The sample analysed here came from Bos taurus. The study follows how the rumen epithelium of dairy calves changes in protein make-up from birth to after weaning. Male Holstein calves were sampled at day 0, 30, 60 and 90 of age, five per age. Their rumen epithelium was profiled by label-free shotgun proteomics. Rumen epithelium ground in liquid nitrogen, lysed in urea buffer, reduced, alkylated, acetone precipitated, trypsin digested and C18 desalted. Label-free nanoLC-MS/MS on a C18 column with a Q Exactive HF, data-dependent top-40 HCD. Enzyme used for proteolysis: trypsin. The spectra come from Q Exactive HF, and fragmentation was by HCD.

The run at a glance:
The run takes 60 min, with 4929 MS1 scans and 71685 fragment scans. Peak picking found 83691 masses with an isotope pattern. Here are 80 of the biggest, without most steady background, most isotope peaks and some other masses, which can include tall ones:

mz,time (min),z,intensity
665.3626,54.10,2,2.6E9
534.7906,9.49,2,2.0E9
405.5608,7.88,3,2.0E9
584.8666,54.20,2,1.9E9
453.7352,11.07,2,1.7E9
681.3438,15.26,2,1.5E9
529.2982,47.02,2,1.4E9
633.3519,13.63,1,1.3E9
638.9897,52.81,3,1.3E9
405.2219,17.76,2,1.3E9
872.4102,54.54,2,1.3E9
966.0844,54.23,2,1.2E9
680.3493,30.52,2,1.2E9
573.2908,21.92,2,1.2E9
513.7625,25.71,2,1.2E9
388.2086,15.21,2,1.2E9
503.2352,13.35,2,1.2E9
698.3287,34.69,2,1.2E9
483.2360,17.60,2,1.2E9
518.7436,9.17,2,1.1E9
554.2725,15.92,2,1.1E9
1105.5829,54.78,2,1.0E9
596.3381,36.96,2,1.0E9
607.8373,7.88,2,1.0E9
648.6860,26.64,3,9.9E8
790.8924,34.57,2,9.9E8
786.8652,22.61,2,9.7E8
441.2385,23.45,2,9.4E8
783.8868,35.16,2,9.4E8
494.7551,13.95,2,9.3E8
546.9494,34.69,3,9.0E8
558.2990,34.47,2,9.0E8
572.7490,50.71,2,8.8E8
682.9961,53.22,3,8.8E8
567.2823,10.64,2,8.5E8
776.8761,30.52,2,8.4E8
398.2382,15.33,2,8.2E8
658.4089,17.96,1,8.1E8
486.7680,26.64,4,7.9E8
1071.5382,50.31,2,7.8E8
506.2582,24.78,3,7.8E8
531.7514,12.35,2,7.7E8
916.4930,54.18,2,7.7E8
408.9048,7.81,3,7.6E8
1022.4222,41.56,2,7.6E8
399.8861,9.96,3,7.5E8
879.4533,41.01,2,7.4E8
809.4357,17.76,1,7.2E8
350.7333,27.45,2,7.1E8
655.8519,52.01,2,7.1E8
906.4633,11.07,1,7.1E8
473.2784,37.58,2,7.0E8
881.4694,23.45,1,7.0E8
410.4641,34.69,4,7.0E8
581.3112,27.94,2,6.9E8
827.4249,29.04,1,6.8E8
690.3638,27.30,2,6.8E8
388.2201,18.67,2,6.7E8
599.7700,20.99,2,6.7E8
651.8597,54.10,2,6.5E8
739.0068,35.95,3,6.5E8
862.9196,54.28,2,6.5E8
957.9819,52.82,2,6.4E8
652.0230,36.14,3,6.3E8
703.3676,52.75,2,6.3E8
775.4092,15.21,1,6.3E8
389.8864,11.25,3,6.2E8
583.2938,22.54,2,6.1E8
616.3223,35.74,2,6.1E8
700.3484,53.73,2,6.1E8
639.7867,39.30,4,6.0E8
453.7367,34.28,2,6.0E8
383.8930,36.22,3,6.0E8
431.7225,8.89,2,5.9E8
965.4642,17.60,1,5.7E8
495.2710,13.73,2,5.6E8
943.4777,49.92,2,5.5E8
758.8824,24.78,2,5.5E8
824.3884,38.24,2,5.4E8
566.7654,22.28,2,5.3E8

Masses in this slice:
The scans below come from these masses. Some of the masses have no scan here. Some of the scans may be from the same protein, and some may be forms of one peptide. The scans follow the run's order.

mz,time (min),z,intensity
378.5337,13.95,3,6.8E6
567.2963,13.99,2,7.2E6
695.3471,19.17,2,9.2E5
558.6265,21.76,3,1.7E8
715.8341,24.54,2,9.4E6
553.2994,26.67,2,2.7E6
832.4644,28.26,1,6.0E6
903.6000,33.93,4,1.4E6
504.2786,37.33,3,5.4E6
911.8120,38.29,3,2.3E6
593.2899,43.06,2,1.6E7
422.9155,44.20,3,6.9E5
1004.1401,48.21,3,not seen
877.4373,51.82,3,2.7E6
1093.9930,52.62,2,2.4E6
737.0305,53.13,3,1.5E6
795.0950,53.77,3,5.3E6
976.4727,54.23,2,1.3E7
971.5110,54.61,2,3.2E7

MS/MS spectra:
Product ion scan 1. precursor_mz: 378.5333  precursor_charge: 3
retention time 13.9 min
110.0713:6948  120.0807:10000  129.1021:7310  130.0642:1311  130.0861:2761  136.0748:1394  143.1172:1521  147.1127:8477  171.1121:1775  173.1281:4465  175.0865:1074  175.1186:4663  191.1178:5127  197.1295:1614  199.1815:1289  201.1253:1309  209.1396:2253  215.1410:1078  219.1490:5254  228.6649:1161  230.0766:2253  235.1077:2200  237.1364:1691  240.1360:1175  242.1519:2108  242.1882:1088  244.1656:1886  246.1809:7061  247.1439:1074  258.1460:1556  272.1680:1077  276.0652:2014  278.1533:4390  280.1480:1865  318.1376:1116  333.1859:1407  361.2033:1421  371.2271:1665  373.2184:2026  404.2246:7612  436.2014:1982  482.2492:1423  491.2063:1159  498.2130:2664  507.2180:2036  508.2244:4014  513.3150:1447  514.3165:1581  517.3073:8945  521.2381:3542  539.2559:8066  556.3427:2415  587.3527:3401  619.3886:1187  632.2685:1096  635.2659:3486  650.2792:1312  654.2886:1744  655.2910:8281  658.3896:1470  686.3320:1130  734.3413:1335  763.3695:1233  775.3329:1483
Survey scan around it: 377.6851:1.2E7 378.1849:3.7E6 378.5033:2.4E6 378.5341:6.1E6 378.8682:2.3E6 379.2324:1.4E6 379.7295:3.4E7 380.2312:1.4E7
Likeliest peptide: LKELEC(cam)DVK, probability 99%
Protein: Arginase-1 (ARG1, Q2KJ64)
Explained peaks: y1 (147.1127); y2 (246.1809); y3 (361.2033); y4 (521.2381); y5 (650.2792); y6 (763.3695); b2 (242.1882); b3 (371.2271); y1-18 (129.1021); y1-17 (130.0861); y5-18 (632.2685); b7-17(2+) (436.2014)

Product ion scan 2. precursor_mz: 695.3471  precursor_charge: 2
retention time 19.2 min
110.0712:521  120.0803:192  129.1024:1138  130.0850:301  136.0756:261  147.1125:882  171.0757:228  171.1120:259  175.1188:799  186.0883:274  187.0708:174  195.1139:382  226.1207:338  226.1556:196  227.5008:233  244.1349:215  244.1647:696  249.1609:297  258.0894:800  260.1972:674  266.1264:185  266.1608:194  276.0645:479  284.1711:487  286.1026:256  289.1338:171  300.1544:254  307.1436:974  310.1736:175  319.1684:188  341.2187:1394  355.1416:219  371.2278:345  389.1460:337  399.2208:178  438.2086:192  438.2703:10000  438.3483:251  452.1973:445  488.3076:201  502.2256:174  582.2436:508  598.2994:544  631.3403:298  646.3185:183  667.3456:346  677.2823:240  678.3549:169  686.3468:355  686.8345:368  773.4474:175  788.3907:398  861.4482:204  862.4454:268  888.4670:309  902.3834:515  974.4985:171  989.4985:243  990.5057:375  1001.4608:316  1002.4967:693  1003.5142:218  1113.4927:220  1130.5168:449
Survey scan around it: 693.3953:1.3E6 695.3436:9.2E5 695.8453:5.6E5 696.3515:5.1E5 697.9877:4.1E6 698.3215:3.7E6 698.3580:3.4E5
Likeliest peptide: SGDKNDDGLVEIK, probability 99%
Protein: Matrin-3 (MATR3, F1MXI4)
Explained peaks: y1 (147.1125); y2 (260.1972); y4 (488.3076); y7 (773.4474); y8 (888.4670); b5 (502.2256); b9 (902.3834); b10 (1001.4608); y1-18 (129.1024); y1-17 (130.0850); y3-18 (371.2278); precursor-18(2+) (686.3468); precursor-17(2+) (686.8345)

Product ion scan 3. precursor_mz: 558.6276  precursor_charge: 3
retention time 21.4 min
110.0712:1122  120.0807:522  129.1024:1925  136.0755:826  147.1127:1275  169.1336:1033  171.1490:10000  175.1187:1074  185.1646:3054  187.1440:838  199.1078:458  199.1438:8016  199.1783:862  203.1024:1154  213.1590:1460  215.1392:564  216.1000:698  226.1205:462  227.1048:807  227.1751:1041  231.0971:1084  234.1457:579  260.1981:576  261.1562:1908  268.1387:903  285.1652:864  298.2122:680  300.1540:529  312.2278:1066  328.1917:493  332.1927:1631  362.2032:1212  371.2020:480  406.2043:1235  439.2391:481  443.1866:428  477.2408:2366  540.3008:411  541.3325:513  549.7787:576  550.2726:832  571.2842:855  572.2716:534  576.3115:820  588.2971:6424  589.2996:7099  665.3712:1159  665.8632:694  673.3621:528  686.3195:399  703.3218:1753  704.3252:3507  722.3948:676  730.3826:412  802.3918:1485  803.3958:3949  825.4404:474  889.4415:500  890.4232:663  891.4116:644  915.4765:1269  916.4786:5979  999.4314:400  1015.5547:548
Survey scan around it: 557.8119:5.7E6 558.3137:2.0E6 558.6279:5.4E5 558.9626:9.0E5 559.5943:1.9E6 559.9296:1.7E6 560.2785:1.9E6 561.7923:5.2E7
Likeliest peptide: TEYPEKEVTLIHSK, probability 90%
Protein: Ferroptosis suppressor protein 1 (AIFM2, A5PJM4)
Explained peaks: y1 (147.1127); y2 (234.1457); y3 (371.2020); y12(2+) (722.3948); b2 (231.0971); y1-18 (129.1024); a2 (203.1024); immonium H (110.0712); immonium Y (136.0755)
Looks chimeric with: VVIVDPETNK (2+, m/z 557.31): b2 (199.1438); y2 (261.1562); b3 (312.2278); y3 (362.2032); y5 (588.2971); y6 (703.3218); y7 (802.3918); y8 (915.4765)

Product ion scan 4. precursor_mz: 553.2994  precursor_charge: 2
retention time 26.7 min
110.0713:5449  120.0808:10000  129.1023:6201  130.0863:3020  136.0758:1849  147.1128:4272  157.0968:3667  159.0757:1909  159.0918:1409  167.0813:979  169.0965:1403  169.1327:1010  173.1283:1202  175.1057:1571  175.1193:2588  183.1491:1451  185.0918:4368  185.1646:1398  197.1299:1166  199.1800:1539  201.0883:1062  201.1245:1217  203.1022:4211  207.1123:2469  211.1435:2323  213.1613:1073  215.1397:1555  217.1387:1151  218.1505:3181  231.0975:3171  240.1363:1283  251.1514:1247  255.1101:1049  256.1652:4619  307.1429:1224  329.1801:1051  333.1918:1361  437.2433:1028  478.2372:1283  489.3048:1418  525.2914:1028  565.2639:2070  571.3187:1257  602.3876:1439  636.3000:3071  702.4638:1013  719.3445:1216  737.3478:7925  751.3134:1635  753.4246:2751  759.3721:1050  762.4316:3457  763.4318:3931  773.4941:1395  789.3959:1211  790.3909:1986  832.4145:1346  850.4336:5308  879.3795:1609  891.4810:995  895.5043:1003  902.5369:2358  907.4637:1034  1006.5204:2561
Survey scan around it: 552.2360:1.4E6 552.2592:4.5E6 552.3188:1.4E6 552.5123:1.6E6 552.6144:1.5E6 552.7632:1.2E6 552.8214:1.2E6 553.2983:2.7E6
Likeliest peptide: VGVLTASMEAK, probability 99%
Protein: LIM domain and actin binding 1 (LIMA1, E1BDU8)
Explained peaks: y1 (147.1128); y2 (218.1505); y4 (478.2372); y5 (565.2639); y6 (636.3000); y7 (737.3478); y8 (850.4336); y10 (1006.5204); b2 (157.0968); b3 (256.1652); y1-17 (130.0863); y2-17 (201.1245); y3-18 (329.1801); y7-18 (719.3445); y8-18 (832.4145); a2 (129.1023)

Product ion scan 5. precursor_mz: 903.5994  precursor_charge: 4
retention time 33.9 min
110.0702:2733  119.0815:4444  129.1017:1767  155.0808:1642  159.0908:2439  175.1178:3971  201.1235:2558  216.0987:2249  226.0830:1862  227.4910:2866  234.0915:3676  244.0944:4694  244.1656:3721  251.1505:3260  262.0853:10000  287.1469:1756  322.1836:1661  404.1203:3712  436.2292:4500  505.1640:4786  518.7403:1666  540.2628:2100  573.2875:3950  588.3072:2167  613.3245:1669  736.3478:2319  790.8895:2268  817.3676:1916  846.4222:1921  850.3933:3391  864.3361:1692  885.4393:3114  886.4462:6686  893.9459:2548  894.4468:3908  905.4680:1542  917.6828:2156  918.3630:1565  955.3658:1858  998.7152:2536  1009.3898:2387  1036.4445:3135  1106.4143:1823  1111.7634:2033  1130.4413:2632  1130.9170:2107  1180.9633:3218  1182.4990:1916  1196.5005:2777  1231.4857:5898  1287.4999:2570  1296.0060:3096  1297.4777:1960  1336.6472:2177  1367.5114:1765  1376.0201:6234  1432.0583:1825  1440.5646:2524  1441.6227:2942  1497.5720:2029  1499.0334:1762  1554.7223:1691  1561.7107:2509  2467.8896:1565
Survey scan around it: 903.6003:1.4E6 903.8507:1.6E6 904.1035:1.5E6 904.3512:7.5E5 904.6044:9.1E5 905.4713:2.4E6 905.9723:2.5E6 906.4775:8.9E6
Likeliest peptide: TC(cam)QDINEC(cam)ETTNEC(cam)REDEMC(cam)WNYHGGFR, probability 99%
Protein: EGF-containing fibulin-like extracellular matrix protein 1 (EFEMP1, A0A3Q1MIU1)
Explained peaks: y1 (175.1178); y2 (322.1836); y4 (436.2292); y5 (573.2875); y5(2+) (287.1469); y6 (736.3478); y7 (850.3933); y8(2+) (518.7403); y9 (1196.5005); y17(2+) (1130.4413); y18(2+) (1180.9633); y19(2+) (1231.4857); y20(2+) (1296.0060); y20(3+) (864.3361); y21(2+) (1376.0201); y21(3+) (917.6828); y23(2+) (1497.5720); y23(3+) (998.7152); b2 (262.0853); b4 (505.1640); y20-17(2+) (1287.4999); y21-17(2+) (1367.5114); a2 (234.0915); internal TN (216.0987); internal QD (244.0944); internal C(cam)QD (404.1203); immonium H (110.0702); immonium W (159.0908)

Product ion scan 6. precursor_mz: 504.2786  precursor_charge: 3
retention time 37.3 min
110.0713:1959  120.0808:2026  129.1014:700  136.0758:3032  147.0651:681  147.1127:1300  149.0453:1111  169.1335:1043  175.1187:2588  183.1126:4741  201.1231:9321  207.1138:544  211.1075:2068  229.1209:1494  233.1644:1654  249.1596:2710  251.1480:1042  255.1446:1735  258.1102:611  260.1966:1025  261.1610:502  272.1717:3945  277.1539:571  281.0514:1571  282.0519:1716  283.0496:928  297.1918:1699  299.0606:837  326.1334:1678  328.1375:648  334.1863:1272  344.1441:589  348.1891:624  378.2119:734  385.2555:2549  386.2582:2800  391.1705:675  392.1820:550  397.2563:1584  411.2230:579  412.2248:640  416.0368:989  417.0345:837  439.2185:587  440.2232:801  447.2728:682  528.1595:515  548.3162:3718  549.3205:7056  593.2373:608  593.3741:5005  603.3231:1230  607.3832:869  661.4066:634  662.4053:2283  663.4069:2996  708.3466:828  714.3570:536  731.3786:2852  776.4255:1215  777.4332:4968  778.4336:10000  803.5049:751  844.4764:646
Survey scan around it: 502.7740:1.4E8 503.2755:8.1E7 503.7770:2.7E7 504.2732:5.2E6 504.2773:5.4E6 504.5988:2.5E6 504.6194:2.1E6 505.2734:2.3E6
Likeliest peptide: TGNLHGQPVSFLLK, probability 65%; or LFQEDNGIPVHLK picked at isotope +1, probability 5%; or anything else, probability 30%
Protein: Arginase-1 (ARG1, Q2KJ64), if the peptide is right
Explained peaks under the best match: y1 (147.1127); y2 (260.1966); y5 (607.3832); y7 (803.5049); b7 (708.3466); y1-18 (129.1014); immonium H (110.0713); immonium F (120.0808)

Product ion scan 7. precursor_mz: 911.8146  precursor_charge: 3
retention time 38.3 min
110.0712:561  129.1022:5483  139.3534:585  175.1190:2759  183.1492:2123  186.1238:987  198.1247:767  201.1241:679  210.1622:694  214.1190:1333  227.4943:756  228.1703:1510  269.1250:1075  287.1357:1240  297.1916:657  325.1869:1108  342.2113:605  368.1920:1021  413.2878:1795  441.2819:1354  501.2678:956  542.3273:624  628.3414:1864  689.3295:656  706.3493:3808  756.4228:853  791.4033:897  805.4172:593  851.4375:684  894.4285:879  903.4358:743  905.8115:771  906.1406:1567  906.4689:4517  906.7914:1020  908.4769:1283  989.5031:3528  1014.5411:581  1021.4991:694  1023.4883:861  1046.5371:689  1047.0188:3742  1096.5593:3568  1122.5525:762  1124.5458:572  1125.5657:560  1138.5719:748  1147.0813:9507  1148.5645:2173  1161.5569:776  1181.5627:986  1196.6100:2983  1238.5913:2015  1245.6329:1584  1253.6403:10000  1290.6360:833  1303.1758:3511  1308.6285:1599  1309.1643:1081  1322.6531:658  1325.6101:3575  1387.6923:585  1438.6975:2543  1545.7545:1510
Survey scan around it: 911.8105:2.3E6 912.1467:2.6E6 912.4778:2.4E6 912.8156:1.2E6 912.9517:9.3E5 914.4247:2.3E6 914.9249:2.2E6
Likeliest peptide: KVNVTVDYIRPASPATDTVPAFSER, probability 99%
Protein: Staphylococcal nuclease domain-containing protein 1 (SND1, Q863B3)
Explained peaks: y1 (175.1190); y6 (706.3493); y7 (805.4172); y8 (906.4689); y9 (1021.4991); y10 (1122.5525); y12 (1290.6360); y13(2+) (689.3295); y15 (1545.7545); y16(2+) (851.4375); y18(2+) (989.5031); y19(2+) (1047.0188); y20(2+) (1096.5593); y21(2+) (1147.0813); y22(2+) (1196.6100); y23(2+) (1253.6403); y24(2+) (1303.1758); b2 (228.1703); b3 (342.2113); b4 (441.2819); b5 (542.3273); b7 (756.4228); b19(2+) (1014.5411); y2-17 (287.1357); y21-17(2+) (1138.5719); b2-18 (210.1622); b3-17 (325.1869); a4 (413.2878); precursor-18(3+) (905.8115); precursor-17(3+) (906.1406); internal VN-28 (186.1238); internal VT (201.1241); internal VN (214.1190)

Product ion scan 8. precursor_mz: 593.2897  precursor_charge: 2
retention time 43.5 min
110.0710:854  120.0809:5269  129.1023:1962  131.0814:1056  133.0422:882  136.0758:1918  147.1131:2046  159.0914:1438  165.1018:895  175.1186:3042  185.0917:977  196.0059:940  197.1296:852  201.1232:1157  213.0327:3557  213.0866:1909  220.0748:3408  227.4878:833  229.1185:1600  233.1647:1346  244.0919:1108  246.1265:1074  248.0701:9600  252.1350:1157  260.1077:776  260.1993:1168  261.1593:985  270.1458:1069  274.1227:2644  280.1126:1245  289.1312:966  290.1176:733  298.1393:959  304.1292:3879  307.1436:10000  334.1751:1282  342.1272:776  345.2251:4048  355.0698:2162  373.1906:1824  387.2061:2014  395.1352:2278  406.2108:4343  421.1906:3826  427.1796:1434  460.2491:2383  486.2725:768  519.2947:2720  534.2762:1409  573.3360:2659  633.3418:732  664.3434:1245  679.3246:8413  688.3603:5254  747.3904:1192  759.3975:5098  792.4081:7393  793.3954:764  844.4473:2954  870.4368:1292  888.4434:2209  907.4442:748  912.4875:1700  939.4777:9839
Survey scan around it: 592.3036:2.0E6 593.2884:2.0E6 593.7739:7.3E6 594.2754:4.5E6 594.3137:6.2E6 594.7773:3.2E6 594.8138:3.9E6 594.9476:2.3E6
Likeliest peptide: PDEPWAFPAR, probability 35%; or anything else, probability 65%
Protein: Staphylococcal nuclease domain-containing protein 1 (SND1, Q863B3), if the peptide is right
Explained peaks: y1 (175.1186); y6 (747.3904); y7 (844.4473); b2 (213.0866); b3 (342.1272); a2 (185.0917); immonium F (120.0809); immonium W (159.0914)

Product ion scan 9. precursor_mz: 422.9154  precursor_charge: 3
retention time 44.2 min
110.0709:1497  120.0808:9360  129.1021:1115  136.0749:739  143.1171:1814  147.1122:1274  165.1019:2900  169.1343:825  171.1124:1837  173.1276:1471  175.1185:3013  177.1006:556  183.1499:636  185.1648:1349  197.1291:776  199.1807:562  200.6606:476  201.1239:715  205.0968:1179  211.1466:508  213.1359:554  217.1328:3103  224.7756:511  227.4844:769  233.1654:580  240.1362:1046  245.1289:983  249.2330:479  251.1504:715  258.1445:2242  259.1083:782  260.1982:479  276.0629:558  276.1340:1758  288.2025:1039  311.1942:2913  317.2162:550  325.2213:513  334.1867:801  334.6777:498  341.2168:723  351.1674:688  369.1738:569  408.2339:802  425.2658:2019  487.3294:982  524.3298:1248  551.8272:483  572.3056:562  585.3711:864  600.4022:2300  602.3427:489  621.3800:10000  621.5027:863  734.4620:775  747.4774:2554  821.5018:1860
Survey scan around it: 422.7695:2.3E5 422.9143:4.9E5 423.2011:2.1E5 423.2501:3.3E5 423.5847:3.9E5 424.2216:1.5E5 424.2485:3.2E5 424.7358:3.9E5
Likeliest peptide: FQGLSLPVHLR, probability 99%
Protein: Large ribosomal subunit protein mL39 (MRPL39, A0A3Q1M488)
Explained peaks: y1 (175.1185); y2 (288.2025); y3 (425.2658); y3(2+) (213.1359); y4 (524.3298); y5 (621.3800); y5(2+) (311.1942); y6 (734.4620); y7 (821.5018); b2 (276.1340); y3-17 (408.2339); y10-17(2+) (551.8272); b2-17 (259.1083); internal GL-28 (143.1171); internal PV-28 (169.1343); internal GL (171.1124); internal LS-28 (173.1276); internal PV (197.1291); internal LS (201.1239); internal GLS-18 (240.1362); internal HL (251.1504); internal GLS (258.1445); internal PVH (334.1867); immonium H (110.0709); immonium F (120.0808)

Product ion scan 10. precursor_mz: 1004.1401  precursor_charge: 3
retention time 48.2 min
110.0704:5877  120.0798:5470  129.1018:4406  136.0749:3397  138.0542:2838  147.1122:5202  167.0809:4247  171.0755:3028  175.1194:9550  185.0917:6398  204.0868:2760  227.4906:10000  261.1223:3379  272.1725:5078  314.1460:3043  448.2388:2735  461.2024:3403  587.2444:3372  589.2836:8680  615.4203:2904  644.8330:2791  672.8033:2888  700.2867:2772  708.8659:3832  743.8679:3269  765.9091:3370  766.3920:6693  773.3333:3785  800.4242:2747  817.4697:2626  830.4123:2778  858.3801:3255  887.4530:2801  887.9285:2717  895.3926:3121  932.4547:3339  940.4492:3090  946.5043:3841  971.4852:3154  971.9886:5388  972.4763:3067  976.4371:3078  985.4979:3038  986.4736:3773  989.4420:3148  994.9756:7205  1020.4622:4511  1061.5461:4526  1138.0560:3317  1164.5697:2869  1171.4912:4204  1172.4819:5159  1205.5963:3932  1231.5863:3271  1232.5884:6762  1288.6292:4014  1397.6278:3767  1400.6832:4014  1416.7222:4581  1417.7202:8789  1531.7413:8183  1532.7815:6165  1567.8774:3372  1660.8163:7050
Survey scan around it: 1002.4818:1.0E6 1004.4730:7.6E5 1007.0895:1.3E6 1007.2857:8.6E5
Likeliest peptide: ESPSFGMGSENLIEN(deam)GANLDESDKNLLK picked at isotope +1, probability 90%
Protein: LIM domain and actin binding 1 (LIMA1, E1BDU8)
Explained peaks: y1 (147.1122); y5 (615.4203); y7 (817.4697); y8 (946.5043); y9 (1061.5461); y11(2+) (644.8330); y13 (1416.7222); y13(2+) (708.8659); y14 (1531.7413); y14(2+) (766.3920); y15 (1660.8163); y16(2+) (887.4530); y23(2+) (1231.5863); y1-18 (129.1018); b6-18 (587.2444); immonium F (120.0798); y13 M+1 (1417.7202)

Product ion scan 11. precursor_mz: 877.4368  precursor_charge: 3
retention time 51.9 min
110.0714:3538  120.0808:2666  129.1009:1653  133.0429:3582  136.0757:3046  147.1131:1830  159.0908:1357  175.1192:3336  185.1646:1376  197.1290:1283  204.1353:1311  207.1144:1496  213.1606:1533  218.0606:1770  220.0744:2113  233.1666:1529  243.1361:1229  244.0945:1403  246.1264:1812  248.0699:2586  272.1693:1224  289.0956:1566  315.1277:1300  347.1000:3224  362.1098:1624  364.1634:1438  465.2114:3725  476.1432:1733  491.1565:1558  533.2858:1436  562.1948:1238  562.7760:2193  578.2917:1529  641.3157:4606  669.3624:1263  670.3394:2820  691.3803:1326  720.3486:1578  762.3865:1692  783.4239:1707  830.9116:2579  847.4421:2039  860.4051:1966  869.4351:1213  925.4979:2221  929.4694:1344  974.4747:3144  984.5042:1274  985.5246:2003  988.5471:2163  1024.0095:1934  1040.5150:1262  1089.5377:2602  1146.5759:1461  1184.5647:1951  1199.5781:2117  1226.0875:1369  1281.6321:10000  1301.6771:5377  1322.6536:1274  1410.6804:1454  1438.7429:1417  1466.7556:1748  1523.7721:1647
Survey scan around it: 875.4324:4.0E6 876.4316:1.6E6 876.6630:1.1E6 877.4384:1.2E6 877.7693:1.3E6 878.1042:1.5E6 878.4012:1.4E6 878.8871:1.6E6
Likeliest peptide: C(cam)SNEAVLVATFHPTDPTVLITC(cam)GK, probability 99%
Protein: EMAP like 2 (EML2, A0A3Q1LJU5)
Explained peaks: y1 (147.1131); y2 (204.1353); y3 (364.1634); y4 (465.2114); y5 (578.2917); y6 (691.3803); y9 (988.5471); y12 (1301.6771); y13 (1438.7429); y18(2+) (985.5246); b2 (248.0699); b3 (362.1098); b4 (491.1565); b5 (562.1948); y1-18 (129.1009); a1 (133.0429); a2 (220.0744); internal NEA (315.1277); immonium H (110.0714); immonium F (120.0808)
Looks chimeric with: YSC(cam)QFIEMC(cam)LMVTADHGPAVSGAHNTIIC(cam)AR (4+, m/z 878.15): y1 (175.1192); y7 (847.4421); y8 (984.5042); y14 (1466.7556); y15 (1523.7721)

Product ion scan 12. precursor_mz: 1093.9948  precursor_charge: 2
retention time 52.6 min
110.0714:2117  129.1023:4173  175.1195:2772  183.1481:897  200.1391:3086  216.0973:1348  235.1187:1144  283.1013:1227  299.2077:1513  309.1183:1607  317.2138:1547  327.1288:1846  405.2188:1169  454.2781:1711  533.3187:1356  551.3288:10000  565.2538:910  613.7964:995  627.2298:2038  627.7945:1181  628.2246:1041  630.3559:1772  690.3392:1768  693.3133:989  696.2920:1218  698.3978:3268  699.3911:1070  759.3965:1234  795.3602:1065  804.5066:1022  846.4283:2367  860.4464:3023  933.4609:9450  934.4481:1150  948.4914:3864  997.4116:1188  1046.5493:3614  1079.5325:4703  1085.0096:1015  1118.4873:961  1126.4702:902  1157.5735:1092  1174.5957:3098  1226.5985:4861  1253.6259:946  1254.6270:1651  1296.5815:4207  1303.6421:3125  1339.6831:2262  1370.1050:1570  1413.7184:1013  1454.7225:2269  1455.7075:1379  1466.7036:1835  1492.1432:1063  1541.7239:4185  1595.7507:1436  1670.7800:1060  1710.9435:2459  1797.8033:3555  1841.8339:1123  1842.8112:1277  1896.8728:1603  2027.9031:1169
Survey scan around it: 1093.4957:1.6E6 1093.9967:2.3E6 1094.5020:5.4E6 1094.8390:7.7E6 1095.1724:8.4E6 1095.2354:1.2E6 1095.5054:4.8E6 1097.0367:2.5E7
Likeliest peptide: ESQGNESDLFMSYFPHGLK picked at isotope +1, probability 98%
Protein: Macrophage-capping protein (CAPG, Q865V6)
Explained peaks: y3 (317.2138); y4 (454.2781); y5 (551.3288); y6 (698.3978); y8 (948.4914); y9 (1079.5325); y10 (1226.5985); y10(2+) (613.7964); y11 (1339.6831); y12 (1454.7225); y13 (1541.7239); y14 (1670.7800); y16 (1841.8339); y1-18 (129.1023); y3-18 (299.2077); b3-18 (327.1288); b6-18 (627.2298); b6-17 (628.2246); immonium H (110.0714)

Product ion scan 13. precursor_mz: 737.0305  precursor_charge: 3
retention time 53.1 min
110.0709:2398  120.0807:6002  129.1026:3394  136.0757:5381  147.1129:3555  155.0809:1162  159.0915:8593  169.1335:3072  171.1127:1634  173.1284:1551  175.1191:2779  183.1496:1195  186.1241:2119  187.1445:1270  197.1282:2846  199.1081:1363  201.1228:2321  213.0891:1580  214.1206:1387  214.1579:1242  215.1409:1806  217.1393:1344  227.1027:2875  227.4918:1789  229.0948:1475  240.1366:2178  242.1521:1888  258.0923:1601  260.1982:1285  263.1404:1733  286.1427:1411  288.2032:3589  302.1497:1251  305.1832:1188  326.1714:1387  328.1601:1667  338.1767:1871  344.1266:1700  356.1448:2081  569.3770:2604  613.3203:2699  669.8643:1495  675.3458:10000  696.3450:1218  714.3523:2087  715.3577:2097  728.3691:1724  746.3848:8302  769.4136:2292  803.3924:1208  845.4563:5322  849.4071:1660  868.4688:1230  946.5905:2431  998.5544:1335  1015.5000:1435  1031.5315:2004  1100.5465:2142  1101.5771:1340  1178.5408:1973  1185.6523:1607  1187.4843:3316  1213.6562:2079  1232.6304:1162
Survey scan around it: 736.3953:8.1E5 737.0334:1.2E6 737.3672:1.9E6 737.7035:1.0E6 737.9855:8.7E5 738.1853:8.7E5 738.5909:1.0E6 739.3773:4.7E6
Likeliest peptide: EKMPEVPGFYWVAPC(cam)ISAK, probability 90%
Protein: Arginase-1 (ARG1, Q2KJ64)
Explained peaks: y1 (147.1129); y3 (305.1832); y6 (675.3458); y6(2+) (338.1767); y7 (746.3848); y8 (845.4563); y9 (1031.5315); b6 (714.3523); b9 (1015.5000); b10 (1178.5408); y1-18 (129.1026); y2-17 (201.1228); y7-18 (728.3691); b2-18 (240.1366); b6-18 (696.3450); internal PG (155.0809); internal VP-28 (169.1335); internal VA (171.1127); internal VP (197.1282); internal PE-28 (199.1081); internal PE (227.1027); internal PC(cam) (258.0923); internal PGF (302.1497); internal PEV (326.1714); immonium F (120.0807); immonium Y (136.0757); immonium W (159.0915)

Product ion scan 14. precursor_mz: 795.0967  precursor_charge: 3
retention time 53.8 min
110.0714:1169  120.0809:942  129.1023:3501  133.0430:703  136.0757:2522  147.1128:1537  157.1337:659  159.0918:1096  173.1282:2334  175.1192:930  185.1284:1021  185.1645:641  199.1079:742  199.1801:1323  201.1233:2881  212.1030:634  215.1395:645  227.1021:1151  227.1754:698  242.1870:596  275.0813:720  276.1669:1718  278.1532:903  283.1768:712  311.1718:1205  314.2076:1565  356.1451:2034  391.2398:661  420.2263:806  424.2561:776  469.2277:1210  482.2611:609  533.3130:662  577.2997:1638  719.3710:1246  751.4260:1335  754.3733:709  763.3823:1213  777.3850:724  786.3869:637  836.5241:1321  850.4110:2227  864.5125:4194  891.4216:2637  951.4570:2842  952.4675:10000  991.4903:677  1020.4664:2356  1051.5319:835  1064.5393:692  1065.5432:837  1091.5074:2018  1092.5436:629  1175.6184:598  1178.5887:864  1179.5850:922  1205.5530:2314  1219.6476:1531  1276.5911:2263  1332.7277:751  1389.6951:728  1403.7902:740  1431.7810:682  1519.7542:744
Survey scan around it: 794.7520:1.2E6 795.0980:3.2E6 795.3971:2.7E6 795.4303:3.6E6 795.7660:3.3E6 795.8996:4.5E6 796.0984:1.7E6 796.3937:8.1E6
Likeliest peptide: GRPVPMLIPEELVPTYSLDTR, probability 90%
Protein: EMAP like 2 (EML2, A0A3Q1LJU5)
Explained peaks: y1 (175.1192); y2 (276.1669); y6 (754.3733); y8 (952.4675); y9 (1051.5319); y13 (1519.7542); b7 (751.4260); b8 (864.5125); b11 (1219.6476); b12 (1332.7277); b13 (1431.7810); internal PEE (356.1451); internal IPEE (469.2277); immonium Y (136.0757)

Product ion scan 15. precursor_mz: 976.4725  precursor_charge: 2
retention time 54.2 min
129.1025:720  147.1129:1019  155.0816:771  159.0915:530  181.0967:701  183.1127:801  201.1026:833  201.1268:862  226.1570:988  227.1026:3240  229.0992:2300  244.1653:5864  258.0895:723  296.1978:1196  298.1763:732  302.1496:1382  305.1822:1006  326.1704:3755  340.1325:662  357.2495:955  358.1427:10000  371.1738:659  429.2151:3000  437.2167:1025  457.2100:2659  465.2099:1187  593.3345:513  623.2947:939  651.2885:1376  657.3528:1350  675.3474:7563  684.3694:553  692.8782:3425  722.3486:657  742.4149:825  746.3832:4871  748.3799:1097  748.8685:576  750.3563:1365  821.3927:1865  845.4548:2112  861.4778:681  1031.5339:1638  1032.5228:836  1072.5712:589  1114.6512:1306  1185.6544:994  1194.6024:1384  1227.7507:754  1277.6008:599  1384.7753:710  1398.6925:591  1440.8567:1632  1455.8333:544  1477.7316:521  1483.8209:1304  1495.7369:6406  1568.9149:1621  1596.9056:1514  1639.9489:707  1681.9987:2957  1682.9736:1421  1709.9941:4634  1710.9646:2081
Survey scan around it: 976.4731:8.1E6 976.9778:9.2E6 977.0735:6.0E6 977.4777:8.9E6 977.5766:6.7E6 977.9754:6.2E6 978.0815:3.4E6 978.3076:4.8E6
Compared with scan 13, the neutral mass is about 257.14 Da lighter. Shared peaks include scan 13's y1, y3, y6, y7, y8 and y9. Shifted by that mass: that scan's b6 to 457.2100 (b4 here).
Likeliest peptide: MPEVPGFYWVAPC(cam)ISAK, probability 99%
Protein: Arginase-1 (ARG1, Q2KJ64)
Explained peaks: y1 (147.1129); y3 (305.1822); y6 (675.3474); y7 (746.3832); y8 (845.4548); y9 (1031.5339); y10 (1194.6024); y12 (1398.6925); y13 (1495.7369); y13(2+) (748.3799); b2 (229.0992); b3 (358.1427); b4 (457.2100); b11 (1277.6008); y1-18 (129.1025); y2-17 (201.1268); y13-18 (1477.7316); b3-18 (340.1325); a2 (201.1026); a4 (429.2151); internal PG (155.0816); internal PE (227.1026); internal PC(cam) (258.0895); internal PGF (302.1496); internal PEV (326.1704); internal PC(cam)I (371.1738); internal PGFY (465.2099); internal PGFYW (651.2885); internal PGFYWV (750.3563); immonium W (159.0915)

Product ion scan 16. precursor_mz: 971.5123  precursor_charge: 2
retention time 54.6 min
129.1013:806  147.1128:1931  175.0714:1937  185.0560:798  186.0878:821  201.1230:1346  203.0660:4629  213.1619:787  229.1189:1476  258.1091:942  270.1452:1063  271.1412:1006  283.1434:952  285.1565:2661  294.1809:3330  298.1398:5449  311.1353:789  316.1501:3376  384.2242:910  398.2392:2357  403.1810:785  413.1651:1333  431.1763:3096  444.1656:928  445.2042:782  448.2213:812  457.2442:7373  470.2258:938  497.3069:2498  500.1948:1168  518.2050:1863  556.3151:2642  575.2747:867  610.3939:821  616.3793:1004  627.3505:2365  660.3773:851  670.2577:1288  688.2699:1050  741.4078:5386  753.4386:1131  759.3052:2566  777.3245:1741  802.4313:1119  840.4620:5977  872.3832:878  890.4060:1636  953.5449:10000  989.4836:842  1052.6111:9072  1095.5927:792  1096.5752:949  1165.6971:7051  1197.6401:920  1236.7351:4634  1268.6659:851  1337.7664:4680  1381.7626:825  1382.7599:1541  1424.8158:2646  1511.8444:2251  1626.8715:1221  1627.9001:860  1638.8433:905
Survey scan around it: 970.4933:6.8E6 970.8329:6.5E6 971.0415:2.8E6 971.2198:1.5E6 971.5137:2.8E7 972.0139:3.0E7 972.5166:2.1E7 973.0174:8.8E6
Likeliest peptide: DSLDSSTALVLVNAVYFK, probability 75%; or anything else, probability 25%
Explained peaks: y1 (147.1128); y2 (294.1809); y3 (457.2442); y4 (556.3151); y5 (627.3505); y7 (840.4620); y8 (953.5449); y9 (1052.6111); y10 (1165.6971); y11 (1236.7351); y13 (1424.8158); y14 (1511.8444); y15 (1626.8715); b2 (203.0660); b3 (316.1501); b4 (431.1763); b5 (518.2050); b8 (777.3245); b9 (890.4060); b10 (989.4836); y1-18 (129.1013); b2-18 (185.0560); b3-18 (298.1398); b4-18 (413.1651); b5-18 (500.1948); a2 (175.0714); a4 (403.1810); internal NA (186.0878); internal SL (201.1230); internal LD (229.1189); internal VNA (285.1565); internal VNAV (384.2242); internal LVNA (398.2392); internal NAVY (448.2213)

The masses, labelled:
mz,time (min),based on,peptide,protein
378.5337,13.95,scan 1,LKELEC(cam)DVK,ARG1
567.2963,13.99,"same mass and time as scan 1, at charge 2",LKELEC(cam)DVK,ARG1
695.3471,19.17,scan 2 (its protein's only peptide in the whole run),SGDKNDDGLVEIK,MATR3 (rests on one peptide)
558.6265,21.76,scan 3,TEYPEKEVTLIHSK,AIFM2
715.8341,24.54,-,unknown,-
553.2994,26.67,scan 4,VGVLTASMEAK,LIMA1
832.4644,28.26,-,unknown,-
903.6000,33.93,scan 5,TC(cam)QDINEC(cam)ETTNEC(cam)REDEMC(cam)WNYHGGFR,EFEMP1
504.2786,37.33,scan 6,TGNLHGQPVSFLLK (uncertain),"ARG1, if the peptide is right"
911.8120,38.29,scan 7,KVNVTVDYIRPASPATDTVPAFSER,SND1
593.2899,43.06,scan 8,PDEPWAFPAR (only a guess),"SND1, if the peptide is right"
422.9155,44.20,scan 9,FQGLSLPVHLR,MRPL39
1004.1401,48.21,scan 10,ESPSFGMGSENLIEN(deam)GANLDESDKNLLK picked at isotope +1,LIMA1
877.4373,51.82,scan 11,C(cam)SNEAVLVATFHPTDPTVLITC(cam)GK,EML2
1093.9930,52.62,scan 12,ESQGNESDLFMSYFPHGLK picked at isotope +1,CAPG
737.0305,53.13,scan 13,EKMPEVPGFYWVAPC(cam)ISAK,ARG1
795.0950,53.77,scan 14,GRPVPMLIPEELVPTYSLDTR,EML2
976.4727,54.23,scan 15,MPEVPGFYWVAPC(cam)ISAK,ARG1
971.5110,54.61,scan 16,DSLDSSTALVLVNAVYFK (uncertain),-

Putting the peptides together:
- Scans 1, 13 and 15: 3 peptides of Arginase-1 (ARG1, Q2KJ64). These scans cover residues 40-48 and 154-172 of its 322 residues. Scan 6 may belong here too.
- Scans 4 and 10: 2 peptides of LIM domain and actin binding 1 (LIMA1, E1BDU8). These scans cover residues 502-512 and 670-697 of its 761 residues.
- Scans 11 and 14: 2 peptides of EMAP like 2 (EML2, A0A3Q1LJU5). These scans cover residues 162-182 and 338-361 of its 784 residues.